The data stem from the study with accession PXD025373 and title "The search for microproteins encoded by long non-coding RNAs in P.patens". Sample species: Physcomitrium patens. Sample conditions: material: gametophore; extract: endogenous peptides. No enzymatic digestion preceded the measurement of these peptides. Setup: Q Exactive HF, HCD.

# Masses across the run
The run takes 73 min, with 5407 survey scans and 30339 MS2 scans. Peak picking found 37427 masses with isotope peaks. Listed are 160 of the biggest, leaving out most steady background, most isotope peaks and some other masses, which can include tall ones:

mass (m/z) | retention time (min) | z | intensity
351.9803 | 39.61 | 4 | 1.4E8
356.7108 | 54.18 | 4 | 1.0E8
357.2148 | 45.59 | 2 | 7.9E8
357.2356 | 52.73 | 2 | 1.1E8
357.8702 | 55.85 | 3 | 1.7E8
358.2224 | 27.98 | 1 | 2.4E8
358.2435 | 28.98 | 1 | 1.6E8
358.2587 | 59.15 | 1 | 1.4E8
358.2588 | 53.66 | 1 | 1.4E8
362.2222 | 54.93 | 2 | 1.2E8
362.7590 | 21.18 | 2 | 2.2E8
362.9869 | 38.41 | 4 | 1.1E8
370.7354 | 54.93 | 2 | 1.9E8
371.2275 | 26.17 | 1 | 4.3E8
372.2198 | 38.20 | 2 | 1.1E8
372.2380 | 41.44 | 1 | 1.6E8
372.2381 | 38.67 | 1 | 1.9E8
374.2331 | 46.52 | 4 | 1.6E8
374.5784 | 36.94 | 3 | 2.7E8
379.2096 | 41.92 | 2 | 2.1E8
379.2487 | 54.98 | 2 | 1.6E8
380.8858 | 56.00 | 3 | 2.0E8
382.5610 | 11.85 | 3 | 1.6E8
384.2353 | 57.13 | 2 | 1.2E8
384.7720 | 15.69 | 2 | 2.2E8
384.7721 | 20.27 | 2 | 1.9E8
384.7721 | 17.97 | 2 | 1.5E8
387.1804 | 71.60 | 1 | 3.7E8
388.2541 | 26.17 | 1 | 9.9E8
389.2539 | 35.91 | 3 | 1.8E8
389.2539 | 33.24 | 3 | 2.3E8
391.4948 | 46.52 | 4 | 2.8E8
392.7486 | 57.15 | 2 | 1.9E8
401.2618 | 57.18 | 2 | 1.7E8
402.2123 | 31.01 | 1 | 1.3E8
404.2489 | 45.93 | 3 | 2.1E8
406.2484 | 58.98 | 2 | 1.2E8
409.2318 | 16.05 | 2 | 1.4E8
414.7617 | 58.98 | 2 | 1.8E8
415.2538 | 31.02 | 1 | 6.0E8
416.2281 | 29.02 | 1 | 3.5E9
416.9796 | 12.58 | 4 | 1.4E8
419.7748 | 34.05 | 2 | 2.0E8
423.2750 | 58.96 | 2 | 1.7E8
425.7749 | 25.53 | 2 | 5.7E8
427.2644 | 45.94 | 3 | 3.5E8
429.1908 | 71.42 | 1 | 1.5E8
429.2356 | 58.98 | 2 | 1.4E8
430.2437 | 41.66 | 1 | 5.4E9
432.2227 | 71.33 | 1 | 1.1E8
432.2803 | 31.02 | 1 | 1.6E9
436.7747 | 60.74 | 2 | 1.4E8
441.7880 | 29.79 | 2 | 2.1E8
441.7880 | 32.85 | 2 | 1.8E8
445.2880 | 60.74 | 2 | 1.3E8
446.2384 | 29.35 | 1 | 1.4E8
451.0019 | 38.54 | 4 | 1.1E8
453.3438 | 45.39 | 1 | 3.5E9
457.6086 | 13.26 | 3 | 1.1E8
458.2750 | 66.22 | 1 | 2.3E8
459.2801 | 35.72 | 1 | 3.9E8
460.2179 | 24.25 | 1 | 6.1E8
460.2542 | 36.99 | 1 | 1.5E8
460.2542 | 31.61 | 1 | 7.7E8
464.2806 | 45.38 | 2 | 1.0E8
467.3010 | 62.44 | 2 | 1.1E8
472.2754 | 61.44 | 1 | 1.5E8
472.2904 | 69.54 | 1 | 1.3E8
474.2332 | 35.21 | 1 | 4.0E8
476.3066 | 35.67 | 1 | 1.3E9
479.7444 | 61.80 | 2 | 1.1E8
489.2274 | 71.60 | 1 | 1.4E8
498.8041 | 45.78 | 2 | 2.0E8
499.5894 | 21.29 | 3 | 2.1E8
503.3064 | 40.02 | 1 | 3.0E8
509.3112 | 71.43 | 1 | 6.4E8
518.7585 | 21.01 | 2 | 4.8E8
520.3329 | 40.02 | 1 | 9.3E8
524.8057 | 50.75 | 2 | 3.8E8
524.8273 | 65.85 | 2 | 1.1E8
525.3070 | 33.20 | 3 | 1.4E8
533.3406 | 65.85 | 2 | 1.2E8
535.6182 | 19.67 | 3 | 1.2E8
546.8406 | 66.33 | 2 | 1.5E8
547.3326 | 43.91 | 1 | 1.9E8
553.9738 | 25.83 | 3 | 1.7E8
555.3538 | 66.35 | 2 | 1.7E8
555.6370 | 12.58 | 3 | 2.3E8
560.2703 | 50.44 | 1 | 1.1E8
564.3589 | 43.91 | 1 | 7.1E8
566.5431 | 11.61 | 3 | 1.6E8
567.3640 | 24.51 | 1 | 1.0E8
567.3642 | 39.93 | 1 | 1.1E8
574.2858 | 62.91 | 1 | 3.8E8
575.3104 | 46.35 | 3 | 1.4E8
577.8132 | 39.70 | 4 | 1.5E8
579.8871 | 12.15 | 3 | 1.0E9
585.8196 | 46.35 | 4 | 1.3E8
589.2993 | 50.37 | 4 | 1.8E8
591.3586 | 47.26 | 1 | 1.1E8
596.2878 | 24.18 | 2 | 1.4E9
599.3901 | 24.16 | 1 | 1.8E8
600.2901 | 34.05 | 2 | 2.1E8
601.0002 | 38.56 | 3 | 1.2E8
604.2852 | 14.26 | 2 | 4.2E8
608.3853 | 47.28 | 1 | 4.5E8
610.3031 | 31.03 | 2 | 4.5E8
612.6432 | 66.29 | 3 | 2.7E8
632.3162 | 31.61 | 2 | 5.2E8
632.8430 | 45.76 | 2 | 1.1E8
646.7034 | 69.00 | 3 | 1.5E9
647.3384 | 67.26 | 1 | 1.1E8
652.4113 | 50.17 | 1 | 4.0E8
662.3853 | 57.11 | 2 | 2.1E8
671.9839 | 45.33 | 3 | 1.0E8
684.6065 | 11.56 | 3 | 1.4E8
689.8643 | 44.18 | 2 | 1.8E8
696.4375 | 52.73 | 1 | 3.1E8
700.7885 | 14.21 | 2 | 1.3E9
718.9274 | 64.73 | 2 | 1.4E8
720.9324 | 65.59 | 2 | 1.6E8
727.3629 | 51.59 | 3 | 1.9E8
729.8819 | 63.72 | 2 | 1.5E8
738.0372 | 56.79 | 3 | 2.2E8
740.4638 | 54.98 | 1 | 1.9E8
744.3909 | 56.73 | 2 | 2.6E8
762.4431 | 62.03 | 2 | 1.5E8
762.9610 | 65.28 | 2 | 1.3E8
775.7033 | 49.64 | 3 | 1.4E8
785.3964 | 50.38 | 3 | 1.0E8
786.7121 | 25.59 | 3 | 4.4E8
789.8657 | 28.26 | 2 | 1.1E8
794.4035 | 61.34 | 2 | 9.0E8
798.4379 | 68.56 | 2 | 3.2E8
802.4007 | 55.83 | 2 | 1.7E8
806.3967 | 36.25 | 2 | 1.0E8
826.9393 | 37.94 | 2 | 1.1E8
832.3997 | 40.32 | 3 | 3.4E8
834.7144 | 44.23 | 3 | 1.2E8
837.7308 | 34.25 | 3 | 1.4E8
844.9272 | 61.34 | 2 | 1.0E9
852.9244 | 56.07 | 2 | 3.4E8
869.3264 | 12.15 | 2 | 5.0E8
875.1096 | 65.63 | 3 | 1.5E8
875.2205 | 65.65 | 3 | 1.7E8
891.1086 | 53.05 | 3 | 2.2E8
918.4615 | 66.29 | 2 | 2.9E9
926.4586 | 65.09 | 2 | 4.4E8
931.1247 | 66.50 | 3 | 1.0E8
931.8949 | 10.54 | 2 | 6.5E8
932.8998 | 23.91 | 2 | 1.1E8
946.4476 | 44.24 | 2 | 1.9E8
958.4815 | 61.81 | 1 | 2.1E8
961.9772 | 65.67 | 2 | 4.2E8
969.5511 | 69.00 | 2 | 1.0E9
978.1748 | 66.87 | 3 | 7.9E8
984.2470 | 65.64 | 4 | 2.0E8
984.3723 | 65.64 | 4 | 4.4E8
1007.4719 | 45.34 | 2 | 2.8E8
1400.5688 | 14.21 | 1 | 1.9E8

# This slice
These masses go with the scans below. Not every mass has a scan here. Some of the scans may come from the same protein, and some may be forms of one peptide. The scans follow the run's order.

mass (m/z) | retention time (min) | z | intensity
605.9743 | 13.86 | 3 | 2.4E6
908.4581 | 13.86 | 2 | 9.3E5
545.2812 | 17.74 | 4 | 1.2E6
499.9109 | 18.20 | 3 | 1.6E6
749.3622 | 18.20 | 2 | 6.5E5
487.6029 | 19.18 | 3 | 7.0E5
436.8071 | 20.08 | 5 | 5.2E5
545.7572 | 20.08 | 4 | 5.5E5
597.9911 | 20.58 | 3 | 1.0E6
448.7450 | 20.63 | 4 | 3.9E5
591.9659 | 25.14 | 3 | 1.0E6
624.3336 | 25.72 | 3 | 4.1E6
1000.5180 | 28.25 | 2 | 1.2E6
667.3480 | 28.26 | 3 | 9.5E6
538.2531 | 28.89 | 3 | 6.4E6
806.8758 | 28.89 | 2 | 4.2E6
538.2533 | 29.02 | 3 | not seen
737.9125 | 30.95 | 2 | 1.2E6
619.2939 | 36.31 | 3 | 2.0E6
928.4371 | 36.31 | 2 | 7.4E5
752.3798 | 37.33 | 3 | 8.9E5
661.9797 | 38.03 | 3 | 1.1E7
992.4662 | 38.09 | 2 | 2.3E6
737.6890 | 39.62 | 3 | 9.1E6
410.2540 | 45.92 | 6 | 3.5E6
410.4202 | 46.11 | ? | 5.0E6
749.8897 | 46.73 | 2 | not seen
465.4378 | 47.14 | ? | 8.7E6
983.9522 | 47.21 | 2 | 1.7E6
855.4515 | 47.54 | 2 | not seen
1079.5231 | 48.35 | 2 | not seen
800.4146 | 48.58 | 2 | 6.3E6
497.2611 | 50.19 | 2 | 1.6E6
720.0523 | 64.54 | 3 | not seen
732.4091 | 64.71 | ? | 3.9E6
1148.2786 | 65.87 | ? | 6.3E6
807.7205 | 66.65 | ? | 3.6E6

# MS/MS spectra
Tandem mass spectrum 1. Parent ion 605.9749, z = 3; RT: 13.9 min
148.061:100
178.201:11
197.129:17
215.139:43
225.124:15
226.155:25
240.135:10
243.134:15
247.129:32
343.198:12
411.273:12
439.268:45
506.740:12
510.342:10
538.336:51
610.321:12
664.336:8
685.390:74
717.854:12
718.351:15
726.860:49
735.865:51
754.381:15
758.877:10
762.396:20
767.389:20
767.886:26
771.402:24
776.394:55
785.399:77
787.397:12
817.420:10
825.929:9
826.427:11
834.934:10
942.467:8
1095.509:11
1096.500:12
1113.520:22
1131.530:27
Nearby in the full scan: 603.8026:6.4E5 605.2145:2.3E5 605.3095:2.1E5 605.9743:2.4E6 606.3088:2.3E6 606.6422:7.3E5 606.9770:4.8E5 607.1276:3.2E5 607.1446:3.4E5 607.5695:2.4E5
Ion assignments: 148.061 (y1); 215.139 (a2); 225.124 (b2-18); 226.155 (int PK); 243.134 (b2); 247.129 (y2); 343.198 (y6(2+)); 439.268 (int PKNV); 506.740 (b10-18(2+)); 538.336 (int PKNVV); 610.321 (b5-18); 685.390 (y6); 726.860 (b14-18(2+)); 735.865 (b14(2+)); 754.381 (b7-18); 776.394 (b15-18(2+)); 785.399 (b15(2+)); 787.397 (y15(2+)); 825.929 (b16-18(2+)); 826.427 (y8-17); 834.934 (b16(2+)); 1113.520 (b11-18); 1131.530 (b11)
Assignment: EIEKQGSSNGTPKNVVE (confidence 90%)
Protein: Peptidyl-prolyl cis-trans isomerase (LOC112286378, A0A7I4FBW4)

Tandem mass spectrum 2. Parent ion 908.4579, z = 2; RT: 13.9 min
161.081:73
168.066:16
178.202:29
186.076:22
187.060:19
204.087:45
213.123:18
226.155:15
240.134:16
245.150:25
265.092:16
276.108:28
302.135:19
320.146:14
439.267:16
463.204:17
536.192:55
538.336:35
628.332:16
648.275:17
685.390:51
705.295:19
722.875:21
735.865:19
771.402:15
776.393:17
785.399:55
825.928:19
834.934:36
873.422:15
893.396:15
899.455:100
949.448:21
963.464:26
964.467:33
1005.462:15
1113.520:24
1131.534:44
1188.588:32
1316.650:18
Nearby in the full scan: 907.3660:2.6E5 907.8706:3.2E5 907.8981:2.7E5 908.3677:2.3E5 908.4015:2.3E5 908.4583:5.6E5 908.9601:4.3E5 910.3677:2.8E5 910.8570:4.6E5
The same neutral mass as scan 1, in a different charge state and at about the same time. Shared peaks include scan 1's b11, b14(2+), b15(2+), b16(2+) and y6.
Ion assignments: 226.155 (int PK); 439.267 (int PKNV); 538.336 (int PKNVV); 628.332 (b5); 685.390 (y6); 722.875 (y14(2+)); 735.865 (b14(2+)); 776.393 (b15-18(2+)); 785.399 (b15(2+)); 825.928 (b16-18(2+)); 834.934 (b16(2+)); 899.455 (precursor-18(2+)); 1113.520 (b11-18); 1131.534 (b11); 1188.588 (y12); 1316.650 (y13)
Assignment: EIEKQGSSNGTPKNVVE (confidence 90%)
Protein: Peptidyl-prolyl cis-trans isomerase (LOC112286378, A0A7I4FBW4)

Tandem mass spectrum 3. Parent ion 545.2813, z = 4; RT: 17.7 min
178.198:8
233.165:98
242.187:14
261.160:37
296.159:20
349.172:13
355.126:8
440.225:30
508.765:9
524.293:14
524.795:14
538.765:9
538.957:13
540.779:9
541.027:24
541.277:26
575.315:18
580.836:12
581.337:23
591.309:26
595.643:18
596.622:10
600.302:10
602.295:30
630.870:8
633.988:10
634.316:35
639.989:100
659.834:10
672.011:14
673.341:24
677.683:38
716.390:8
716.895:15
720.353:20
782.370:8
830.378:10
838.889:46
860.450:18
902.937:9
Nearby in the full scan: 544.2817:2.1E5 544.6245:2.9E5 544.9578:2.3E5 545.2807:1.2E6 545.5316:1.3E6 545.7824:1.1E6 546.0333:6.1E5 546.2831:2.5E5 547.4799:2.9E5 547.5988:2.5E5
Ion assignments: 233.165 (a2); 242.187 (int LK); 261.160 (b2); 296.159 (y5(2+)); 349.172 (y3); 440.225 (y11(3+)); 538.765 (y9(2+)); 540.779 (precursor-18(4+)); 541.027 (precursor-17(4+)); 541.277 (precursor-17(4+)+i); 591.309 (y5); 602.295 (y15(3+)); 639.989 (y16(3+)); 659.834 (y11(2+)); 673.341 (b11(2+)); 677.683 (y17(3+)); 720.353 (y6); 830.378 (y14-17(2+)); 838.889 (y14(2+)); 860.450 (b7); 902.937 (y15(2+))
Assignment: FLLKNEDNKENIENKSKD (confidence 99%)
Protein: NAD(P)H-quinone oxidoreductase subunit K, chloroplastic (ndhK, Q6YXQ9)

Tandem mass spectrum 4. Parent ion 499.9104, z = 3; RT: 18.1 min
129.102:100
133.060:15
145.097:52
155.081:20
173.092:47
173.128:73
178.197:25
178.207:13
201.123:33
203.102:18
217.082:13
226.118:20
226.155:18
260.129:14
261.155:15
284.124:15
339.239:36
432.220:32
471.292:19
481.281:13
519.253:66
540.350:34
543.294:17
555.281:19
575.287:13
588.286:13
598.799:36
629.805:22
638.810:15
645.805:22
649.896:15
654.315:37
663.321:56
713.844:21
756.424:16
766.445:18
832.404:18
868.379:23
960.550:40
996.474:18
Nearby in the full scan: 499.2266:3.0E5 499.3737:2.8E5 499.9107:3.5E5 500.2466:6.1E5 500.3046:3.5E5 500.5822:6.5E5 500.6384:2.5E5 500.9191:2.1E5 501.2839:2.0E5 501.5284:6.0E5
Ion assignments: 133.060 (y1); 145.097 (a2); 155.081 (b2-18); 173.092 (b2); 173.128 (int SI-28); 201.123 (int SI); 217.082 (int ES); 260.129 (y5(2+)); 261.155 (y2); 284.124 (b3-18); 432.220 (y4); 519.253 (y5); 555.281 (y10(2+)); 598.799 (y11(2+)); 654.315 (y12-18(2+)); 663.321 (y12(2+)); 713.844 (y13(2+)); 832.404 (b8); 868.379 (y8); 996.474 (y9)
Assignment: ATESIKDSFSGNKN (confidence 99%)
Protein: Uncharacterized protein (LOC112295848, A0A2K1IWY2)

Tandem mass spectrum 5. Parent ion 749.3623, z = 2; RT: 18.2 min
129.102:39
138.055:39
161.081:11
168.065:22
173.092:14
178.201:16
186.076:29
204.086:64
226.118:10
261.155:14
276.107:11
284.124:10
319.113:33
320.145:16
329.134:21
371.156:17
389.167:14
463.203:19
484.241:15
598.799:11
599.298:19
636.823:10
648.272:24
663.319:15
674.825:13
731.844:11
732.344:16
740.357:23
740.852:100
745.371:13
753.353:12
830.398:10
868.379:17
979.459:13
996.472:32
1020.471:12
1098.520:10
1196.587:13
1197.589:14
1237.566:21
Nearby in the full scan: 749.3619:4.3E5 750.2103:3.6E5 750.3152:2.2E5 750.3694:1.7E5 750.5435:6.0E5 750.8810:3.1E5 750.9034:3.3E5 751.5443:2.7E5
The same neutral mass as scan 4, at another charge and at about the same time. Shared peaks include that scan's b2, y2, y8, y9, y11(2+) and y12(2+).
Ion assignments: 173.092 (b2); 261.155 (y2); 284.124 (b3-18); 371.156 (b4-18); 389.167 (b4); 484.241 (b5-18); 598.799 (y11(2+)); 663.319 (y12(2+)); 674.825 (b13-17(2+)); 740.357 (precursor-18(2+)); 740.852 (precursor-17(2+)); 745.371 (b7); 753.353 (y7); 868.379 (y8); 996.472 (y9); 1196.587 (y11); 1197.589 (y11+i); 1237.566 (b12)
Assignment: ATESIKDSFSGNKN (confidence 99%)
Protein: Uncharacterized protein (LOC112295848, A0A2K1IWY2)

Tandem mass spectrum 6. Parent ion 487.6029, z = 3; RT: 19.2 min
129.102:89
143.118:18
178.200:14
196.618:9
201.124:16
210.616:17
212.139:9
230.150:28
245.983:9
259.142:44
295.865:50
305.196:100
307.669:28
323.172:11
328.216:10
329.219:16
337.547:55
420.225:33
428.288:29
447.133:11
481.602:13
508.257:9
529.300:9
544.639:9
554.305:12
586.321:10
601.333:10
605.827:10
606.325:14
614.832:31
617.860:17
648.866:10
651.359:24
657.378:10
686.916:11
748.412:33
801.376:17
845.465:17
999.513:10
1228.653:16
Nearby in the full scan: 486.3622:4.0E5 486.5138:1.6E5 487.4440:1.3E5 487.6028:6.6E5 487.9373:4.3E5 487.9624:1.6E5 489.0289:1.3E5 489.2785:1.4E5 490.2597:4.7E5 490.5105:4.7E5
Ion assignments: 212.139 (b2-18); 230.150 (b2); 329.219 (b3); 428.288 (b4); 481.602 (precursor-18(3+)); 508.257 (y10-18(2+)); 529.300 (b10(2+)); 586.321 (b11(2+)); 605.827 (b12-18(2+)); 606.325 (b12-18(2+)+i); 614.832 (b12(2+)); 1228.653 (b12)
Assignment: TKVVKVEDTGNGLT (confidence 90%)
Protein: Dihydrolipoyl dehydrogenase (LOC112294508, A9SNH9)

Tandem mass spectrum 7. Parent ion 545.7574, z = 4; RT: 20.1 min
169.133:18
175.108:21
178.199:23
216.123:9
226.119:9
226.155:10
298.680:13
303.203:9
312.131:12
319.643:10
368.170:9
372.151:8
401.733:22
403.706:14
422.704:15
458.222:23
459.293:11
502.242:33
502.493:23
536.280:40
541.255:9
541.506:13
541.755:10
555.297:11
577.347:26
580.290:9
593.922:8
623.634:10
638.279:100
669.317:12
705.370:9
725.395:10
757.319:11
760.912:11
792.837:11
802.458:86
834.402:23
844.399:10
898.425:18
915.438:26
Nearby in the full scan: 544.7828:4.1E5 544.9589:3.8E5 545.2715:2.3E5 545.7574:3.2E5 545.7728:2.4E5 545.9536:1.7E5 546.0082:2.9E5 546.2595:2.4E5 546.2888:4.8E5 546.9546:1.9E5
Ion assignments: 175.108 (y2); 298.680 (y6(2+)); 303.203 (y3); 312.131 (b3); 372.151 (b6(2+)); 459.293 (y5); 502.242 (y18(4+)); 502.493 (y18(4+)+i); 541.255 (precursor-18(4+)); 541.506 (precursor-17(4+)); 541.755 (precursor-17(4+)+i); 555.297 (y11(2+)); 623.634 (y17(3+)); 757.319 (b13(2+)); 792.837 (b14(2+))
Assignment: SSHMYHEAQHSFAAHGVKVG (confidence 90%)
Protein: Dihydrolipoyl dehydrogenase (LOC112294508, A9SNH9)

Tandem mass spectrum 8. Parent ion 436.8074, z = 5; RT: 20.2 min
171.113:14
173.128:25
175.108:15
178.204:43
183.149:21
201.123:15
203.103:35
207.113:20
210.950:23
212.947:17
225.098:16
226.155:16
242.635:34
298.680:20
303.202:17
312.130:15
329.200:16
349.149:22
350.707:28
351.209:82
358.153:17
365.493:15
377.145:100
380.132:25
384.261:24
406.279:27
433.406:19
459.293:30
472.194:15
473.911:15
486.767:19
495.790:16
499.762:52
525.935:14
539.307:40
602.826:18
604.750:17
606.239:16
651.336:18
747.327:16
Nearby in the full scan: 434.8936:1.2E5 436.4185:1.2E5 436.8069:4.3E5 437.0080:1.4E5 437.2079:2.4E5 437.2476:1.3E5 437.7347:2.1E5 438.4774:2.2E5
The same neutral mass as scan 7, at another charge and at about the same time. Recurring here: that scan's b3, y2, y3, y5 and y6(2+).
Ion assignments: 175.108 (y2); 298.680 (y6(2+)); 303.202 (y3); 312.130 (b3); 384.261 (y4-18); 433.406 (precursor-17(5+)); 459.293 (y5); 472.194 (b8(2+)); 486.767 (y10(2+)); 604.750 (b10(2+)); 606.239 (b5)
Assignment: SSHMYHEAQHSFAAHGVKVG (confidence 90%)
Protein: Dihydrolipoyl dehydrogenase (LOC112294508, A9SNH9)

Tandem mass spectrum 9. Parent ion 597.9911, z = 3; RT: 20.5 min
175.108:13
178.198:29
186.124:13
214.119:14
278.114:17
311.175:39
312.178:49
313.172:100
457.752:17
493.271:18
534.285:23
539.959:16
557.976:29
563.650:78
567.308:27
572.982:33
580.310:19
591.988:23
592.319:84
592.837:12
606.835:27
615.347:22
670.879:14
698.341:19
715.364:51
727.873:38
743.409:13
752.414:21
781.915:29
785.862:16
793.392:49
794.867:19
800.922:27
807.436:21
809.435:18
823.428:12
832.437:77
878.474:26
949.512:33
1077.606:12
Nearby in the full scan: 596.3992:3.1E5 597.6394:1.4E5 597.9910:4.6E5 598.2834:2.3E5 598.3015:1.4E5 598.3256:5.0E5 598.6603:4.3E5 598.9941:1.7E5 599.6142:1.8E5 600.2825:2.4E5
Ion assignments: 175.108 (y2); 186.124 (int NV-28); 214.119 (int NV); 278.114 (int YN); 457.752 (b8(2+)); 493.271 (b9(2+)); 580.310 (y5); 591.988 (precursor-18(3+)); 592.319 (precursor-17(3+)); 606.835 (b11(2+)); 670.879 (b12(2+)); 698.341 (b6-17); 715.364 (b6); 743.409 (b13-18(2+)); 752.414 (b13(2+)); 781.915 (y14(2+)); 800.922 (b14-17(2+)); 807.436 (y7); 809.435 (b14(2+)); 823.428 (y15-18(2+)); 832.437 (y15(2+)); 878.474 (y8); 949.512 (y9); 1077.606 (y10)
Assignment: KTEEQVKAANIKYNVG (confidence 99%)
Protein: Dihydrolipoyl dehydrogenase (LOC112294508, A9SNH9)

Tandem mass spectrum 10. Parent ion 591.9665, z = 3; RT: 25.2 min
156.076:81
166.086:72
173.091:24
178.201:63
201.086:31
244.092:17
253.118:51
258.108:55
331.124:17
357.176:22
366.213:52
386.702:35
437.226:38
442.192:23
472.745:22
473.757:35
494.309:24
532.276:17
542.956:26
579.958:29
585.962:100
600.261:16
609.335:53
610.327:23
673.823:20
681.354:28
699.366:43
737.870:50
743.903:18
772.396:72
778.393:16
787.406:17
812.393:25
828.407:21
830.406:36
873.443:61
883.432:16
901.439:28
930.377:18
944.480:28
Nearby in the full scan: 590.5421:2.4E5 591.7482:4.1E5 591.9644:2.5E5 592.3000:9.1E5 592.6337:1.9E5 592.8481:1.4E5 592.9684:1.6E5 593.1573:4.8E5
Ion assignments: 156.076 (y1); 173.091 (a2); 201.086 (b2); 366.213 (y3); 386.702 (y6(2+)); 437.226 (y7(2+)); 472.745 (y8(2+)); 494.309 (y4); 585.962 (precursor-18(3+)); 609.335 (y5); 673.823 (y12(2+)); 681.354 (b7-18); 699.366 (b7); 737.870 (y13(2+)); 772.396 (y6); 778.393 (y14-18(2+)); 787.406 (y14(2+)); 812.393 (b8-18); 830.406 (b8); 873.443 (y7); 883.432 (b9-18); 901.439 (b9); 944.480 (y8)
Assignment: EAVKEAAMATYDKPIH (confidence 99%)
Protein: Dihydrolipoyl dehydrogenase (LOC112294508, A9SNH9)

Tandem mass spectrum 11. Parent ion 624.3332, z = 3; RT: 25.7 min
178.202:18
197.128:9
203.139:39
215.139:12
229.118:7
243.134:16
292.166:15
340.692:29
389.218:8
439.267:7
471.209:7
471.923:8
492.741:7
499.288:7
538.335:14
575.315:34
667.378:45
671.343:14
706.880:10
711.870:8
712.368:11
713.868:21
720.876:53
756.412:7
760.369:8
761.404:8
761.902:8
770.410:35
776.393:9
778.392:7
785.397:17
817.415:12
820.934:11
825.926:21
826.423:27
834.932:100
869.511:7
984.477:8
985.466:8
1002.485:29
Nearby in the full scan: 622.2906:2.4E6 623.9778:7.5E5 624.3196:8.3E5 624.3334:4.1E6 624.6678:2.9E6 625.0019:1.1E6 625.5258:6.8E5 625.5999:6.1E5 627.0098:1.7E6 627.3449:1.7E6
Ion assignments: 203.139 (y2); 215.139 (a2); 229.118 (int VE); 243.134 (b2); 439.267 (int PKNV); 492.741 (b10-18(2+)); 499.288 (b4); 538.335 (int PKNVV); 667.378 (int PKNVVE); 671.343 (b13(2+)); 711.870 (b14-18(2+)); 712.368 (b7-18); 720.876 (b14(2+)); 761.404 (b15-18(2+)); 761.902 (b15-17(2+)); 770.410 (b15(2+)); 825.926 (b16-18(2+)); 826.423 (b16-17(2+)); 834.932 (b16(2+)); 869.511 (y8); 984.477 (b10-18); 985.466 (b10-17); 1002.485 (b10)
Assignment: IEKQGSSNGTPKNVVEIA (confidence 90%)
Protein: Peptidyl-prolyl cis-trans isomerase (LOC112286378, A0A7I4FBW4)

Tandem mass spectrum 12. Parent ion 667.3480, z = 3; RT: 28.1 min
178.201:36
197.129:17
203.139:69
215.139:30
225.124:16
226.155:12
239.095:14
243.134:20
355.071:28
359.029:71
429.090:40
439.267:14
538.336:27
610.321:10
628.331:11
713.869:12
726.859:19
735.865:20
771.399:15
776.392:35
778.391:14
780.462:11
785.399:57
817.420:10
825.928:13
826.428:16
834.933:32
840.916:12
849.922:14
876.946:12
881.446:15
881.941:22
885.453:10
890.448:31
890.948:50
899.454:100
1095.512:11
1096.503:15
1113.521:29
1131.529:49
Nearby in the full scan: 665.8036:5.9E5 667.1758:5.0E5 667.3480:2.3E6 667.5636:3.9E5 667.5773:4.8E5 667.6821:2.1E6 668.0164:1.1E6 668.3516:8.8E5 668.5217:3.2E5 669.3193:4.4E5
Against scan 11, this peptide measures about 129.04 Da heavier. The peaks in common include scan 11's y2. Shifted by that mass, divided by the ion's charge: that scan's b4 to 628.331 (b5 here), b10 to 1131.529 (b11 here), b13(2+) to 735.865 (b14(2+) here), b14(2+) to 785.399 (b15(2+) here), b15(2+) to 834.933 (b16(2+) here).
Ion assignments: 203.139 (y2); 215.139 (a2); 225.124 (b2-18); 226.155 (int PK); 243.134 (b2); 439.267 (int PKNV); 538.336 (int PKNVV); 610.321 (b5-18); 628.331 (b5); 726.859 (b14-18(2+)); 735.865 (b14(2+)); 776.392 (b15-18(2+)); 785.399 (b15(2+)); 825.928 (b16-18(2+)); 826.428 (b16-18(2+)+i); 834.933 (b16(2+)); 890.448 (b17-18(2+)); 890.948 (b17-17(2+)); 899.454 (b17(2+)); 1113.521 (b11-18); 1131.529 (b11)
Assignment: EIEKQGSSNGTPKNVVEIA (confidence 90%)
Protein: Peptidyl-prolyl cis-trans isomerase (LOC112286378, A0A7I4FBW4)

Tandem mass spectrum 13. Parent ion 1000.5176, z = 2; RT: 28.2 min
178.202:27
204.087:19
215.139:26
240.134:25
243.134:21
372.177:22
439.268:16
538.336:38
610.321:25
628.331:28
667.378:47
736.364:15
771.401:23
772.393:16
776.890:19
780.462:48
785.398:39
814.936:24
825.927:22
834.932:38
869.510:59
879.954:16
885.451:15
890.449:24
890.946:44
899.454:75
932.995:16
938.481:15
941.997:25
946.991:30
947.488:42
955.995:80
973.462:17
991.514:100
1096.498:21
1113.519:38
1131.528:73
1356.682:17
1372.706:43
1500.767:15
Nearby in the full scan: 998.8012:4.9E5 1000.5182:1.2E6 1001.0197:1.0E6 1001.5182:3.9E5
Same neutral mass as scan 12, in a different charge state and at about the same time. Recurring here: that scan's b2, b5, b11, b15(2+), b16(2+) and b17(2+).
Ion assignments: 215.139 (a2); 243.134 (b2); 372.177 (b3); 439.268 (int PKNV); 538.336 (int PKNVV); 610.321 (b5-18); 628.331 (b5); 667.378 (int PKNVVE); 776.890 (b15-17(2+)); 785.398 (b15(2+)); 814.936 (y16(2+)); 825.927 (b16-18(2+)); 834.932 (b16(2+)); 869.510 (y8); 890.449 (b17-18(2+)); 890.946 (b17-17(2+)); 899.454 (b17(2+)); 946.991 (b18-18(2+)); 947.488 (b18-17(2+)); 955.995 (b18(2+)); 973.462 (b9); 991.514 (precursor-18(2+)); 1113.519 (b11-18); 1131.528 (b11); 1356.682 (b13); 1372.706 (y14); 1500.767 (y15)
Assignment: EIEKQGSSNGTPKNVVEIA (confidence 99%)
Protein: Peptidyl-prolyl cis-trans isomerase (LOC112286378, A0A7I4FBW4)

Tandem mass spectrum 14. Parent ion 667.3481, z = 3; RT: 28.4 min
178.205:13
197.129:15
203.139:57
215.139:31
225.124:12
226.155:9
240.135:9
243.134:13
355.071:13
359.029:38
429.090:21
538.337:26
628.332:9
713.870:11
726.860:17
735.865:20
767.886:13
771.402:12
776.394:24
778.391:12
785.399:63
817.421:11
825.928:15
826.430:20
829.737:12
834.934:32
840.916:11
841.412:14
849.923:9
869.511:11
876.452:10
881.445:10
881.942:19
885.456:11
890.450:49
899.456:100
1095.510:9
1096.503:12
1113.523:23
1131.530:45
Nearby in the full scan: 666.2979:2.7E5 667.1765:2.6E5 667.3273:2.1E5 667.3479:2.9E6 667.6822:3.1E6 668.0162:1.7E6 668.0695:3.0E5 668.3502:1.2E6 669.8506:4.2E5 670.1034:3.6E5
The same precursor as scan 12 and at about the same time. Recurring here: scan 12's b2, b5, b11, b14(2+), b15(2+), b16(2+), b17(2+) and y2.
Ion assignments: 203.139 (y2); 215.139 (a2); 225.124 (b2-18); 226.155 (int PK); 243.134 (b2); 538.337 (int PKNVV); 628.332 (b5); 726.860 (b14-18(2+)); 735.865 (b14(2+)); 776.394 (b15-18(2+)); 785.399 (b15(2+)); 825.928 (b16-18(2+)); 826.430 (b16-18(2+)+i); 834.934 (b16(2+)); 841.412 (b8-18); 869.511 (y8); 890.450 (b17-18(2+)); 899.456 (b17(2+)); 1113.523 (b11-18); 1131.530 (b11)
Assignment: EIEKQGSSNGTPKNVVEIA (confidence 90%)
Protein: Peptidyl-prolyl cis-trans isomerase (LOC112286378, A0A7I4FBW4)

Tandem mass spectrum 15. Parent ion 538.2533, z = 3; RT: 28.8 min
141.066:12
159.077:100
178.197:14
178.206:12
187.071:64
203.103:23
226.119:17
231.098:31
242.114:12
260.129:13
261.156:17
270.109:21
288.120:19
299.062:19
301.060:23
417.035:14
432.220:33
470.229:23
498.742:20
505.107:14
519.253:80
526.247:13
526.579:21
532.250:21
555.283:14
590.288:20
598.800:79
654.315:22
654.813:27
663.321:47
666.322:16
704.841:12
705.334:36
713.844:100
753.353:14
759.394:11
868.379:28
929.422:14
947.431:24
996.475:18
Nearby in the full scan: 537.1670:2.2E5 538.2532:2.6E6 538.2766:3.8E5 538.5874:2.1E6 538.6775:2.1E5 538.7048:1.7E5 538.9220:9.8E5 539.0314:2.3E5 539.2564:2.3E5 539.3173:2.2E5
Against scan 5, this peptide measures about 115.03 Da heavier. Shared peaks include that scan's y2, y7, y8, y9, y11(2+) and y12(2+). Moved by the same mass: scan 5's b2 to 288.120 (b3 here).
Ion assignments: 159.077 (a2); 187.071 (b2); 203.103 (int TE-28); 231.098 (int TE); 260.129 (y5(2+)); 261.156 (y2); 270.109 (b3-18); 288.120 (b3); 432.220 (y4); 498.742 (y9(2+)); 519.253 (y5); 532.250 (precursor-18(3+)); 555.283 (y10(2+)); 590.288 (y11-17(2+)); 598.800 (y11(2+)); 654.315 (y12-18(2+)); 654.813 (y12-17(2+)); 663.321 (y12(2+)); 666.322 (y6); 704.841 (y13-18(2+)); 705.334 (y13-17(2+)); 713.844 (y13(2+)); 753.353 (y7); 868.379 (y8); 929.422 (b9-18); 947.431 (b9); 996.475 (y9)
Assignment: DATESIKDSFSGNKN (confidence 99%)
Protein: Uncharacterized protein (LOC112295848, A0A2K1IWY2)

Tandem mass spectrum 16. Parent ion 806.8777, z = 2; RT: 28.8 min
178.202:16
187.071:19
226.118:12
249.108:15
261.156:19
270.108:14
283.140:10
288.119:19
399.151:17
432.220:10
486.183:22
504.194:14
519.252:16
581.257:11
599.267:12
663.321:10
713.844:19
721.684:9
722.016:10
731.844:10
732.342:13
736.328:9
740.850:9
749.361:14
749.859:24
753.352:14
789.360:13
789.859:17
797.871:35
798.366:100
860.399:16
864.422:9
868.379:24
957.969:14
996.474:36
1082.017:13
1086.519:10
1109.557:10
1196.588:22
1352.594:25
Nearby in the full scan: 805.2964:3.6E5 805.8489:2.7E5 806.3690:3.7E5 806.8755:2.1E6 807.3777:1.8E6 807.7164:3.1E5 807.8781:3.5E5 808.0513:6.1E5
Same neutral mass as scan 15, in a different charge state and at about the same time. The peaks in common include scan 15's y2, y4, y5, y7, y8, y9, y12(2+) and y13(2+).
Ion assignments: 187.071 (b2); 261.156 (y2); 270.108 (b3-18); 288.119 (b3); 399.151 (b4-18); 432.220 (y4); 486.183 (b5-18); 504.194 (b5); 519.252 (y5); 599.267 (b6-18); 663.321 (y12(2+)); 713.844 (y13(2+)); 731.844 (b14-18(2+)); 732.342 (b14-17(2+)); 736.328 (y7-17); 740.850 (b14(2+)); 749.361 (y14(2+)); 749.859 (y14(2+)+i); 753.352 (y7); 797.871 (precursor-18(2+)); 798.366 (precursor-17(2+)); 860.399 (b8); 868.379 (y8); 996.474 (y9); 1109.557 (y10); 1196.588 (y11); 1352.594 (b13)
Assignment: DATESIKDSFSGNKN (confidence 99%)
Protein: Uncharacterized protein (LOC112295848, A0A2K1IWY2)

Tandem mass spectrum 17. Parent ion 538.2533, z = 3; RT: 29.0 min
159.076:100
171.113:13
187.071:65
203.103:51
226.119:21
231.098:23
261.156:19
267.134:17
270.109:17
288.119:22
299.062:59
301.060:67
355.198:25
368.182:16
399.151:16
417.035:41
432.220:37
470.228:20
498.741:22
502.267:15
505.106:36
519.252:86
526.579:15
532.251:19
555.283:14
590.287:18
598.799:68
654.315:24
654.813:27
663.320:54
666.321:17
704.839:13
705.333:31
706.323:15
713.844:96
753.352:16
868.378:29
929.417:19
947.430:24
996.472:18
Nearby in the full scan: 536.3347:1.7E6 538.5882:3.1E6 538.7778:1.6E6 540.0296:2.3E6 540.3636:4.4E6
The same precursor as scan 15 and at about the same time. Recurring here: scan 15's y7, y8, y9, y9(2+), y10(2+), y11(2+), y12(2+) and y13(2+).
Ion assignments: 159.076 (a2); 187.071 (b2); 203.103 (int TE-28); 231.098 (int TE); 261.156 (y2); 270.109 (b3-18); 288.119 (b3); 399.151 (b4-18); 432.220 (y4); 498.741 (y9(2+)); 519.252 (y5); 532.251 (precursor-18(3+)); 555.283 (y10(2+)); 590.287 (y11-17(2+)); 598.799 (y11(2+)); 654.315 (y12-18(2+)); 654.813 (y12-17(2+)); 663.320 (y12(2+)); 666.321 (y6); 704.839 (y13-18(2+)); 705.333 (y13-17(2+)); 713.844 (y13(2+)); 753.352 (y7); 868.378 (y8); 929.417 (b9-18); 947.430 (b9); 996.472 (y9)
Assignment: DATESIKDSFSGNKN (confidence 99%)
Protein: Uncharacterized protein (LOC112295848, A0A2K1IWY2)

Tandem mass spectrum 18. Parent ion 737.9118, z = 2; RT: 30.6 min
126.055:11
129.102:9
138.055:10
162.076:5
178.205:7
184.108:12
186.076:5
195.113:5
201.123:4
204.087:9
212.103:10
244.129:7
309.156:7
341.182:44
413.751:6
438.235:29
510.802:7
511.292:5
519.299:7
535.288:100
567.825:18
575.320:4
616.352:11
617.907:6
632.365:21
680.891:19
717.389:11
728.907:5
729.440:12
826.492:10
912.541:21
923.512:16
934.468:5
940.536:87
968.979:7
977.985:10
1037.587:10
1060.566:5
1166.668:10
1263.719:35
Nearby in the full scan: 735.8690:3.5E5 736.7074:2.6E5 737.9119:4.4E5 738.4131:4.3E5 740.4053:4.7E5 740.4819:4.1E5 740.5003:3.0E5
Ion assignments: 195.113 (int PP); 201.123 (int VT); 244.129 (y2); 341.182 (y3); 438.235 (y4); 535.288 (y5); 728.907 (precursor-18(2+)); 912.541 (a9); 940.536 (b9); 1037.587 (b10)
Assignment: EAVTVVLDLPPPQP (confidence 90%)
Protein: SH3 domain-containing protein (LOC112292600, A0A2K1JDM6)

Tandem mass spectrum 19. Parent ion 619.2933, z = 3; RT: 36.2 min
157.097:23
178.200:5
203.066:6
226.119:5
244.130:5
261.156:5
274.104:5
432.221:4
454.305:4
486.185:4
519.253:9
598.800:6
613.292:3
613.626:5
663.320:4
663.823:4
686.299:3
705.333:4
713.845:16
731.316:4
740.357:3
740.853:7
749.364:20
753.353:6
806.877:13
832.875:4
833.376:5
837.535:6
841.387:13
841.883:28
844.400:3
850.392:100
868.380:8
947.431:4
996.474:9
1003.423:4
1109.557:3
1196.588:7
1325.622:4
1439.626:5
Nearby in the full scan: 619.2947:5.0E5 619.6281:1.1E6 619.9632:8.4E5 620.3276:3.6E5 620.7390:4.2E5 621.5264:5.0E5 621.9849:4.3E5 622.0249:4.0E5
Relative to scan 16, the neutral mass is about 243.12 Da heavier. Shared peaks include scan 16's y7, y8, y9, y10, y11, y12(2+), y13(2+) and y14(2+).
Ion assignments: 157.097 (b2); 203.066 (int SD); 226.119 (b3-18); 244.130 (b3); 261.156 (y2); 274.104 (int SDA); 432.221 (y4); 519.253 (y5); 598.800 (y11(2+)); 613.292 (precursor-18(3+)); 613.626 (precursor-18(3+)+i); 663.320 (y12(2+)); 663.823 (y12(2+)+i); 705.333 (y13-17(2+)); 713.845 (y13(2+)); 740.357 (y14-18(2+)); 740.853 (y14-17(2+)); 749.364 (y14(2+)); 753.353 (y7); 806.877 (y15(2+)); 841.387 (y16-18(2+)); 841.883 (y16-17(2+)); 850.392 (y16(2+)); 868.380 (y8); 996.474 (y9); 1109.557 (y10); 1196.588 (y11)
Assignment: GVSDATESIKDSFSGNKN (confidence 99%)
Protein: Uncharacterized protein (LOC112295848, A0A2K1IWY2)

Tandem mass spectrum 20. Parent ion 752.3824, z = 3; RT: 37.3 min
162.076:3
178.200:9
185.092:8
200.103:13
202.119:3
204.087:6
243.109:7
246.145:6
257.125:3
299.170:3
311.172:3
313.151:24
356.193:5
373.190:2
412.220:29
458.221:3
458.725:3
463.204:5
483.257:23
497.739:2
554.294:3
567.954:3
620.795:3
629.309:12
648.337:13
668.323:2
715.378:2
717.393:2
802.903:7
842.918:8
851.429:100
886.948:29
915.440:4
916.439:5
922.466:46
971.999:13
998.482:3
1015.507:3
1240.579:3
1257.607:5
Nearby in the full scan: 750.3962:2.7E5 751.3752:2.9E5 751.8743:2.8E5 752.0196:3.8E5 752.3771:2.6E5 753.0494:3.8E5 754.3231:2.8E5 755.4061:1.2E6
Ion assignments: 185.092 (b2); 200.103 (int AQ); 299.170 (int AQV); 313.151 (b3); 412.220 (b4); 483.257 (b5); 554.294 (b6); 648.337 (y12(2+)); 802.903 (y15(2+)); 842.918 (y16-17(2+)); 851.429 (y16(2+)); 886.948 (y17(2+)); 922.466 (y18(2+)); 971.999 (y19(2+))
Assignment: (+42.01)-AAQVAAPPPDSQPRGPPRNVMG (confidence 90%)
Protein: Histone deacetylase complex subunit SAP18 (LOC112291084, A0A2K1JJ56)

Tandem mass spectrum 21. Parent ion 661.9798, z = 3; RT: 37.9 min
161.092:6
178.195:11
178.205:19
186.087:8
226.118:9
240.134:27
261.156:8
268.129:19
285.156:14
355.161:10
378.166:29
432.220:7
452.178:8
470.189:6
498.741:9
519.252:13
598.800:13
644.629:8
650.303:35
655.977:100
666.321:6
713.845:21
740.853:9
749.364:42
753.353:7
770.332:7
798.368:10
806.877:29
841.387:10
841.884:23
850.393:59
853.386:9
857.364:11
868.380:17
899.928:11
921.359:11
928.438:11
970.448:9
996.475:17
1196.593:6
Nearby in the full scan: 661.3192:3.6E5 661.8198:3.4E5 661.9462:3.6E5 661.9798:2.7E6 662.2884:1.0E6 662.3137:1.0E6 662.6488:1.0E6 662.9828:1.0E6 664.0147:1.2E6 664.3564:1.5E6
Relative to scan 19, this peptide measures about 128.06 Da heavier. Shared peaks include scan 19's y8, y9, y11, y11(2+), y13(2+), y14(2+), y15(2+) and y16(2+). Moved by the same mass: scan 19's b2 to 285.156 (b3 here).
Ion assignments: 186.087 (b2); 261.156 (y2); 268.129 (b3-17); 285.156 (b3); 355.161 (b4-17); 432.220 (y4); 470.189 (b5-17); 498.741 (y9(2+)); 519.252 (y5); 598.800 (y11(2+)); 655.977 (precursor-18(3+)); 666.321 (y6); 713.845 (y13(2+)); 740.853 (y14-17(2+)); 749.364 (y14(2+)); 753.353 (y7); 770.332 (b8-18); 798.368 (y15-17(2+)); 806.877 (y15(2+)); 841.387 (y16-18(2+)); 841.884 (y16-17(2+)); 850.393 (y16(2+)); 853.386 (b17-18(2+)); 857.364 (b9-18); 868.380 (y8); 899.928 (y17(2+)); 928.438 (y18(2+)); 970.448 (b10-18); 996.475 (y9); 1196.593 (y11)
Assignment: QGVSDATESIKDSFSGNKN (confidence 99%)
Protein: Uncharacterized protein (LOC112295848, A0A2K1IWY2)

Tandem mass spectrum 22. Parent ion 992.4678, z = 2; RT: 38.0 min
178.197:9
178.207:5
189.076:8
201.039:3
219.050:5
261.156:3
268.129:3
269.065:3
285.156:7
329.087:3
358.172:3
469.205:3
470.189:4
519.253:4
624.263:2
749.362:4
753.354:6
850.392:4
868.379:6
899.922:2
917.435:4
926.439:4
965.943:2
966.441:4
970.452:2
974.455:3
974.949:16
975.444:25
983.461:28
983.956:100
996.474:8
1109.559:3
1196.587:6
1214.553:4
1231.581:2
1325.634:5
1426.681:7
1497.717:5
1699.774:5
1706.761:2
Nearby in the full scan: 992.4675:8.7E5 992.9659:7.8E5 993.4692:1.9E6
The same neutral mass as scan 21, in a different charge state and at about the same time. The peaks in common include that scan's y5, y7, y8, y9, y11, y14(2+), y16(2+) and y17(2+).
Ion assignments: 261.156 (y2); 268.129 (b3-17); 285.156 (b3); 358.172 (y3-17); 469.205 (b5-18); 470.189 (b5-17); 519.253 (y5); 749.362 (y14(2+)); 753.354 (y7); 850.392 (y16(2+)); 868.379 (y8); 899.922 (y17(2+)); 917.435 (b18-18(2+)); 926.439 (b18(2+)); 970.452 (b10-18); 983.461 (precursor-18(2+)); 983.956 (precursor-17(2+)); 996.474 (y9); 1109.559 (y10); 1196.587 (y11); 1214.553 (b12-17); 1231.581 (b12); 1325.634 (y12); 1426.681 (y13); 1497.717 (y14); 1699.774 (y16); 1706.761 (b17-17)
Assignment: QGVSDATESIKDSFSGNKN (confidence 99%)
Protein: Uncharacterized protein (LOC112295848, A0A2K1IWY2)

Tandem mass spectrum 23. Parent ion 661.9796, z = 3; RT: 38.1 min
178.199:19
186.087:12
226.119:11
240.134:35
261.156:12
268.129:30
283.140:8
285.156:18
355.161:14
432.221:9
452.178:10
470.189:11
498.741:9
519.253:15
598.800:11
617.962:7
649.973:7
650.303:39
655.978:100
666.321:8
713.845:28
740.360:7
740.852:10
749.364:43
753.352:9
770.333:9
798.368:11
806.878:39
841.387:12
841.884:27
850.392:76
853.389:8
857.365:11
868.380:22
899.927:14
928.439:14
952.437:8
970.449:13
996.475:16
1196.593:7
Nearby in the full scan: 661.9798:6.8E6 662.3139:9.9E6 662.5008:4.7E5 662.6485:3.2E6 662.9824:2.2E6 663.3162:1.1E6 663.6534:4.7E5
Same precursor as scan 21 and at about the same time. The peaks in common include that scan's y11, y11(2+), y13(2+), y14(2+), y15(2+), y16(2+), y17(2+) and y18(2+).
Ion assignments: 186.087 (b2); 261.156 (y2); 268.129 (b3-17); 285.156 (b3); 355.161 (b4-17); 432.221 (y4); 470.189 (b5-17); 498.741 (y9(2+)); 519.253 (y5); 598.800 (y11(2+)); 655.978 (precursor-18(3+)); 666.321 (y6); 713.845 (y13(2+)); 740.360 (y14-18(2+)); 740.852 (y14-17(2+)); 749.364 (y14(2+)); 753.352 (y7); 770.333 (b8-18); 798.368 (y15-17(2+)); 806.878 (y15(2+)); 841.387 (y16-18(2+)); 841.884 (y16-17(2+)); 850.392 (y16(2+)); 853.389 (b17-18(2+)); 857.365 (b9-18); 868.380 (y8); 899.927 (y17(2+)); 928.439 (y18(2+)); 970.449 (b10-18); 996.475 (y9); 1196.593 (y11)
Assignment: QGVSDATESIKDSFSGNKN (confidence 99%)
Protein: Uncharacterized protein (LOC112295848, A0A2K1IWY2)

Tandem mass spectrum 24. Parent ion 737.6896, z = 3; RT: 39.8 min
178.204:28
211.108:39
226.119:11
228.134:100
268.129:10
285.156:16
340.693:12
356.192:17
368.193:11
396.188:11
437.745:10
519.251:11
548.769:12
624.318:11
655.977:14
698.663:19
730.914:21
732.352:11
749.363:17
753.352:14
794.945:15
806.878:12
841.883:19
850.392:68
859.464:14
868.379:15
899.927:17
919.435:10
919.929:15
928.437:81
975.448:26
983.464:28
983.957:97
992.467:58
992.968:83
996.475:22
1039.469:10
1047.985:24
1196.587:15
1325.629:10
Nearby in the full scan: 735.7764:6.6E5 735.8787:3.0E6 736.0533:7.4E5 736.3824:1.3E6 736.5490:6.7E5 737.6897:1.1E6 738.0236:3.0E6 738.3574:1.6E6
Relative to scan 22, the neutral mass is about 227.13 Da heavier. The peaks in common include scan 22's y7, y8, y9, y11, y12, y14(2+), y16(2+) and y17(2+).
Ion assignments: 211.108 (b2-17); 228.134 (b2); 285.156 (int QGV); 356.192 (b3); 396.188 (b4-17); 519.251 (y5); 749.363 (y14(2+)); 753.352 (y7); 806.878 (y15(2+)); 841.883 (y16-17(2+)); 850.392 (y16(2+)); 868.379 (y8); 899.927 (y17(2+)); 919.435 (y18-18(2+)); 919.929 (y18-17(2+)); 928.437 (y18(2+)); 983.464 (y19-18(2+)); 983.957 (y19-17(2+)); 992.467 (y19(2+)); 992.968 (y19(2+)+i); 996.475 (y9); 1047.985 (y20-17(2+)); 1196.587 (y11); 1325.629 (y12)
Assignment: VQQGVSDATESIKDSFSGNKN (confidence 99%)
Protein: Uncharacterized protein (LOC112295848, A0A2K1IWY2)

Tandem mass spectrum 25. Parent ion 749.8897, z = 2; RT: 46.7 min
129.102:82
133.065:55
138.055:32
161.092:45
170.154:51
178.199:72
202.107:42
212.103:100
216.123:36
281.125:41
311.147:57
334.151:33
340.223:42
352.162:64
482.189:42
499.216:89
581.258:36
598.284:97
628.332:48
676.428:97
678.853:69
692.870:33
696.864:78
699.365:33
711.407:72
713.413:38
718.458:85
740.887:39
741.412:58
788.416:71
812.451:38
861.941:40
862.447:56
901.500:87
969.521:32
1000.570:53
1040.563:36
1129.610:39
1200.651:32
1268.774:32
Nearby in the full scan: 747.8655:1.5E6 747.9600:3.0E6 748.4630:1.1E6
Ion assignments: 161.092 (y2); 212.103 (b2); 281.125 (b3-18); 352.162 (b4-18); 482.189 (b5-17); 499.216 (b5); 581.258 (b6-17); 598.284 (b6); 692.870 (y14(2+)); 740.887 (precursor-18(2+)); 788.416 (y8); 901.500 (y9); 1000.570 (y10); 1129.610 (y11); 1200.651 (y12)
Assignment: NPSAEVIDEKIAAAA (confidence 99%)
Protein: Glycine cleavage system P protein (LOC112293875, A9RLL8)

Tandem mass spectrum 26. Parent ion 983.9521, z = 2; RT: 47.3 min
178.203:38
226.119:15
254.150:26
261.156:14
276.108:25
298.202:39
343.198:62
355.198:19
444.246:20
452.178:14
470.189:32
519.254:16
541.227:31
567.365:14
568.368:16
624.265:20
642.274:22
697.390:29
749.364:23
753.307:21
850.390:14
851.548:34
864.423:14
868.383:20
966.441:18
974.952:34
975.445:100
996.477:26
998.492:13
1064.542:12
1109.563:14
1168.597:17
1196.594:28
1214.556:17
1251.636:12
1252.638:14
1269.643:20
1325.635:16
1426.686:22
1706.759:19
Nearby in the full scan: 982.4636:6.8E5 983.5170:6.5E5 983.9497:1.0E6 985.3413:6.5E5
Against scan 23, the neutral mass is about 17.03 Da lighter. The peaks in common include scan 23's y2, y5, y8, y9, y11, y14(2+) and y16(2+).
Ion assignments: 261.156 (y2); 444.246 (int SIKD); 452.178 (b5-18); 470.189 (b5); 519.254 (y5); 541.227 (b6); 624.265 (b7-18); 642.274 (b7); 749.364 (y14(2+)); 753.307 (b8-18); 850.390 (y16(2+)); 868.383 (y8); 974.952 (precursor-18(2+)); 975.445 (precursor-17(2+)); 996.477 (y9); 1109.563 (y10); 1196.594 (y11); 1214.556 (b12); 1325.635 (y12); 1426.686 (y13); 1706.759 (b17)
Assignment: (-17.03)-QGVSDATESIKDSFSGNKN (confidence 99%)
Protein: Uncharacterized protein (LOC112295848, A0A2K1IWY2)

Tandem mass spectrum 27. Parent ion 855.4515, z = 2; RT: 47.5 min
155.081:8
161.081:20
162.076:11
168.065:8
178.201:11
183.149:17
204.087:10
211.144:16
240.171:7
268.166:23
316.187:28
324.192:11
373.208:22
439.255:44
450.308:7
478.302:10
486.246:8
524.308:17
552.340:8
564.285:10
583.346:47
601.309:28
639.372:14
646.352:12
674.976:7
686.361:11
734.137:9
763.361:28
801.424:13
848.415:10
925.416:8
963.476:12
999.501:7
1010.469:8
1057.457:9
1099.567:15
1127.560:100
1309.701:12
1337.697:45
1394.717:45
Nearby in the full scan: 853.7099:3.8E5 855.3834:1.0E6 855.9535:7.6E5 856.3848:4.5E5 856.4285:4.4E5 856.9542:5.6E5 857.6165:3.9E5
Ion assignments: 155.081 (int GP); 183.149 (int PL-28); 211.144 (int PL); 268.166 (int PLG); 316.187 (y3); 373.208 (y4); 478.302 (int PLGPI); 564.285 (b11(2+)); 583.346 (y6); 999.501 (b10); 1099.567 (a11); 1127.560 (b11); 1309.701 (a13); 1337.697 (b13); 1394.717 (b14)
Assignment: TGGFPRPANTQPLGPIS (confidence 90%)
Protein: Glycine cleavage system P protein (LOC112293875, A9RLL8)

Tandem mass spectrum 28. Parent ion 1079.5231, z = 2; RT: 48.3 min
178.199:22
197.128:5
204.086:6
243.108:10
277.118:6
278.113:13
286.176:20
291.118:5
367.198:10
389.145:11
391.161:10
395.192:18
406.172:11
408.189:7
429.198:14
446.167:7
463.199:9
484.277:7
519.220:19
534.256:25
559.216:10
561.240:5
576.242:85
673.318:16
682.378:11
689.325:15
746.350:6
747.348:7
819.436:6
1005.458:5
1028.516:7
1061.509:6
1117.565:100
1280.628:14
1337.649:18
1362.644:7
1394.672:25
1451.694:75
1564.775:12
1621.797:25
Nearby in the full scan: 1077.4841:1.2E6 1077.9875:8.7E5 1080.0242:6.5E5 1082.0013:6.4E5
Ion assignments: nothing assigned
Assignment: unassigned

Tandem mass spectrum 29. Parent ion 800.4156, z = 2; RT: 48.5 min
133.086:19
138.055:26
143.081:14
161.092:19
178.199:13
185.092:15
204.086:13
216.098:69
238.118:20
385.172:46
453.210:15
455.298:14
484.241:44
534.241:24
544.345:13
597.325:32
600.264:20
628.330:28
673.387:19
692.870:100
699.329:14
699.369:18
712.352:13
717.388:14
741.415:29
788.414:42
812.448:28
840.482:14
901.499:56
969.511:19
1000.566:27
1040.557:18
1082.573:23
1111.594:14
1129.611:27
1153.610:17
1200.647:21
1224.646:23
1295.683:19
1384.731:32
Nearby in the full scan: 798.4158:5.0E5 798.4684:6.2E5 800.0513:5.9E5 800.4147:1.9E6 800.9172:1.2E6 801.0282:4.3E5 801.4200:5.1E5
Relative to scan 25, the neutral mass is about 101.05 Da heavier. The peaks in common include that scan's y2, y8, y9, y10, y11, y12 and y14(2+). Shifted by that mass: that scan's b5 to 600.264 (b6 here), b6 to 699.329 (b7 here).
Ion assignments: 143.081 (y2-18); 161.092 (y2); 185.092 (int PS); 216.098 (b2); 385.172 (int PSAE); 453.210 (b5-18); 484.241 (int PSAEV); 544.345 (y6); 597.325 (int PSAEVI); 600.264 (b6); 673.387 (y7); 692.870 (y14(2+)); 699.329 (b7); 788.414 (y8); 901.499 (y9); 1000.566 (y10); 1111.594 (y11-18); 1129.611 (y11); 1200.647 (y12); 1384.731 (y14)
Assignment: TNPSAEVIDEKIAAAA (confidence 99%)
Protein: Glycine cleavage system P protein (LOC112293875, A9RLL8)

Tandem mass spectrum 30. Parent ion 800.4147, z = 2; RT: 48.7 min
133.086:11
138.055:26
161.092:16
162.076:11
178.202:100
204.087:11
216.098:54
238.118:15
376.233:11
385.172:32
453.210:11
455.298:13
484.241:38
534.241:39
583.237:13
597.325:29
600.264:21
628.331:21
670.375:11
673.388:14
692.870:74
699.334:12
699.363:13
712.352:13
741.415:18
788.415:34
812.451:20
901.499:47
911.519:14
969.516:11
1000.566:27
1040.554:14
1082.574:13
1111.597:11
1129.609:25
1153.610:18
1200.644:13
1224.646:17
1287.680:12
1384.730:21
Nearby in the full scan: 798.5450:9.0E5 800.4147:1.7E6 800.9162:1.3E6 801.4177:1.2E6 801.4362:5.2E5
Same precursor as scan 29 and at about the same time. The peaks in common include scan 29's y7, y8, y9, y10, y11, y12, y14 and y14(2+).
Ion assignments: 161.092 (y2); 216.098 (b2); 385.172 (int PSAE); 453.210 (b5-18); 484.241 (int PSAEV); 583.237 (b6-17); 597.325 (int PSAEVI); 600.264 (b6); 673.388 (y7); 692.870 (y14(2+)); 699.334 (b7); 788.415 (y8); 901.499 (y9); 1000.566 (y10); 1111.597 (y11-18); 1129.609 (y11); 1200.644 (y12); 1287.680 (y13); 1384.730 (y14)
Assignment: TNPSAEVIDEKIAAAA (confidence 99%)
Protein: Glycine cleavage system P protein (LOC112293875, A9RLL8)

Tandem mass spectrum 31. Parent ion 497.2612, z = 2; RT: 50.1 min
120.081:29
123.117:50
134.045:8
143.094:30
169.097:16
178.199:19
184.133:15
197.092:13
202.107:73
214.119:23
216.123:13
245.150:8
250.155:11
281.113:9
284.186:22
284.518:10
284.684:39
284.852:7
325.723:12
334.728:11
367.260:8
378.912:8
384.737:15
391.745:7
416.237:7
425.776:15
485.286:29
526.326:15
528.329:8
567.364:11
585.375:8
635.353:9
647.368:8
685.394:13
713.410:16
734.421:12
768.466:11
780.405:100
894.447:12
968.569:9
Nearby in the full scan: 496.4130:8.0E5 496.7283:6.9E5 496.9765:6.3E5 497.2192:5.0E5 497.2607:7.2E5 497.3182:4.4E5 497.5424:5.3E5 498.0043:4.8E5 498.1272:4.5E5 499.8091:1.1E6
Ion assignments: 120.081 (Imm-F); 134.045 (y1); 197.092 (b2-17); 214.119 (b2); 281.113 (y2); 647.368 (int PRVFF); 713.410 (b6); 780.405 (y6); 894.447 (y7)
Assignment: VNPRVFFD (confidence 75%)
Protein: Peptidyl-prolyl cis-trans isomerase (LOC112286378, A0A7I4FBW4), if the peptide is right

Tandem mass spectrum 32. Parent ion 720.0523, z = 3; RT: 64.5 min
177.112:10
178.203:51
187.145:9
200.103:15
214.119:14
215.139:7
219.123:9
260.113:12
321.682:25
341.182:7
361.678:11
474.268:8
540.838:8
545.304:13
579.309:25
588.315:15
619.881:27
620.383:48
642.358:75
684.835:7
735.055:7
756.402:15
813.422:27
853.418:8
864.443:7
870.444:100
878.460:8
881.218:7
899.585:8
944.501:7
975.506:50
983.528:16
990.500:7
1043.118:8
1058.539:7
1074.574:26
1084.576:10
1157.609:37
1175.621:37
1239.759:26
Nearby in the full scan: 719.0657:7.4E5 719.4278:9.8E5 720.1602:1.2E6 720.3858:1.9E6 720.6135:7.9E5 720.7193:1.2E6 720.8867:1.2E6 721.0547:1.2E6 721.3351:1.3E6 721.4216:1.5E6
Ion assignments: 187.145 (int TI-28); 214.119 (b2); 215.139 (int TI); 321.682 (y6(2+)); 474.268 (y4); 545.304 (y5); 579.309 (b10-18(2+)); 588.315 (b10(2+)); 642.358 (y6); 756.402 (y7); 813.422 (y8); 853.418 (y9-17); 870.444 (y9); 975.506 (b8); 983.528 (y10); 1074.574 (b9); 1084.576 (y11); 1157.609 (b10-18); 1175.621 (b10)
Assignment: VNPRVFFDVTIGGNPAGRIE (confidence 99%)
Protein: Peptidyl-prolyl cis-trans isomerase (LOC112286378, A0A7I4FBW4)

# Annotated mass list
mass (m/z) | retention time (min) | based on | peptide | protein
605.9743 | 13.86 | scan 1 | EIEKQGSSNGTPKNVVE | Peptidyl-prolyl cis-trans isomerase (A0A7I4FBW4)
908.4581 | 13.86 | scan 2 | EIEKQGSSNGTPKNVVE | Peptidyl-prolyl cis-trans isomerase (A0A7I4FBW4)
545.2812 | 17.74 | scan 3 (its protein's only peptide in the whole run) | FLLKNEDNKENIENKSKD | ndhK (rests on one peptide)
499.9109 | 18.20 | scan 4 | ATESIKDSFSGNKN | Uncharacterized protein (A0A2K1IWY2)
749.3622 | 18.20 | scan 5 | ATESIKDSFSGNKN | Uncharacterized protein (A0A2K1IWY2)
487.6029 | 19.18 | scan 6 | TKVVKVEDTGNGLT | Dihydrolipoyl dehydrogenase (A9SNH9)
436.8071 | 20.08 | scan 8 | SSHMYHEAQHSFAAHGVKVG | Dihydrolipoyl dehydrogenase (A9SNH9)
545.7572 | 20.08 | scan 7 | SSHMYHEAQHSFAAHGVKVG | Dihydrolipoyl dehydrogenase (A9SNH9)
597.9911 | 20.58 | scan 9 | KTEEQVKAANIKYNVG | Dihydrolipoyl dehydrogenase (A9SNH9)
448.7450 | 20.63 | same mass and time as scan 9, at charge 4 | KTEEQVKAANIKYNVG | Dihydrolipoyl dehydrogenase (A9SNH9)
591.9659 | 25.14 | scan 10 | EAVKEAAMATYDKPIH | Dihydrolipoyl dehydrogenase (A9SNH9)
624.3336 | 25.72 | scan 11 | IEKQGSSNGTPKNVVEIA | Peptidyl-prolyl cis-trans isomerase (A0A7I4FBW4)
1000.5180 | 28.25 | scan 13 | EIEKQGSSNGTPKNVVEIA | Peptidyl-prolyl cis-trans isomerase (A0A7I4FBW4)
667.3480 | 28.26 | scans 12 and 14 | EIEKQGSSNGTPKNVVEIA | Peptidyl-prolyl cis-trans isomerase (A0A7I4FBW4)
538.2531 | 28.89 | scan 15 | DATESIKDSFSGNKN | Uncharacterized protein (A0A2K1IWY2)
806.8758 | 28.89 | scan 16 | DATESIKDSFSGNKN | Uncharacterized protein (A0A2K1IWY2)
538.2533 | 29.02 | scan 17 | DATESIKDSFSGNKN | Uncharacterized protein (A0A2K1IWY2)
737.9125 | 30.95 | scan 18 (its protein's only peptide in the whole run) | EAVTVVLDLPPPQP | SH3 domain-containing protein (A0A2K1JDM6) (rests on one peptide)
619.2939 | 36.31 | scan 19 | GVSDATESIKDSFSGNKN | Uncharacterized protein (A0A2K1IWY2)
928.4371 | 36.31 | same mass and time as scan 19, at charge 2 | GVSDATESIKDSFSGNKN | Uncharacterized protein (A0A2K1IWY2)
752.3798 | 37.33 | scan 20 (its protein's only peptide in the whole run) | (+42.01)-AAQVAAPPPDSQPRGPPRNVMG | Histone deacetylase complex subunit SAP18 (A0A2K1JJ56) (rests on one peptide)
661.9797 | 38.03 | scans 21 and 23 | QGVSDATESIKDSFSGNKN | Uncharacterized protein (A0A2K1IWY2)
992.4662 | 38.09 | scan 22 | QGVSDATESIKDSFSGNKN | Uncharacterized protein (A0A2K1IWY2)
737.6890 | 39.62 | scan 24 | VQQGVSDATESIKDSFSGNKN | Uncharacterized protein (A0A2K1IWY2)
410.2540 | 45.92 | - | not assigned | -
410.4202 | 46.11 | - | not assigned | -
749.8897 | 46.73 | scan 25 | NPSAEVIDEKIAAAA | Glycine cleavage system P protein (A9RLL8)
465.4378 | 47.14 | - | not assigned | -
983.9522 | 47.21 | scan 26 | (-17.03)-QGVSDATESIKDSFSGNKN | Uncharacterized protein (A0A2K1IWY2)
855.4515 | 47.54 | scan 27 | TGGFPRPANTQPLGPIS | Glycine cleavage system P protein (A9RLL8)
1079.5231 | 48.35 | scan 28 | not assigned | -
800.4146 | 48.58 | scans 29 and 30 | TNPSAEVIDEKIAAAA | Glycine cleavage system P protein (A9RLL8)
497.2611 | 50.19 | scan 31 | VNPRVFFD (uncertain) | Peptidyl-prolyl cis-trans isomerase (A0A7I4FBW4), if the peptide is right
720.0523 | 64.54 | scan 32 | VNPRVFFDVTIGGNPAGRIE | Peptidyl-prolyl cis-trans isomerase (A0A7I4FBW4)
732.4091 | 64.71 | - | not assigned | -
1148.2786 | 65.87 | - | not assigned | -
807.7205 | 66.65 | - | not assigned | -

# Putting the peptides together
- Scans 1, 2, 11, 12, 13, 14 and 32: 4 peptides of Peptidyl-prolyl cis-trans isomerase (LOC112286378, A0A7I4FBW4). These scans cover residues 33-52 and 179-197 of its 202 residues. Scan 31 may belong here too.
- Scans 4, 5, 15, 16, 17, 19, 21, 22, 23, 24 and 26: 5 peptides of Uncharacterized protein (LOC112295848, A0A2K1IWY2). These scans cover residues 181-201 of its 201 residues.
- Scans 6, 7, 8, 9 and 10: 4 peptides of Dihydrolipoyl dehydrogenase (LOC112294508, A9SNH9). These scans cover residues 92-111, 272-285, 399-414 and 487-502 of its 503 residues.
- Scans 25, 27, 29 and 30: 3 peptides of Glycine cleavage system P protein (LOC112293875, A9RLL8). These scans cover residues 808-824 and 1023-1038 of its 1038 residues.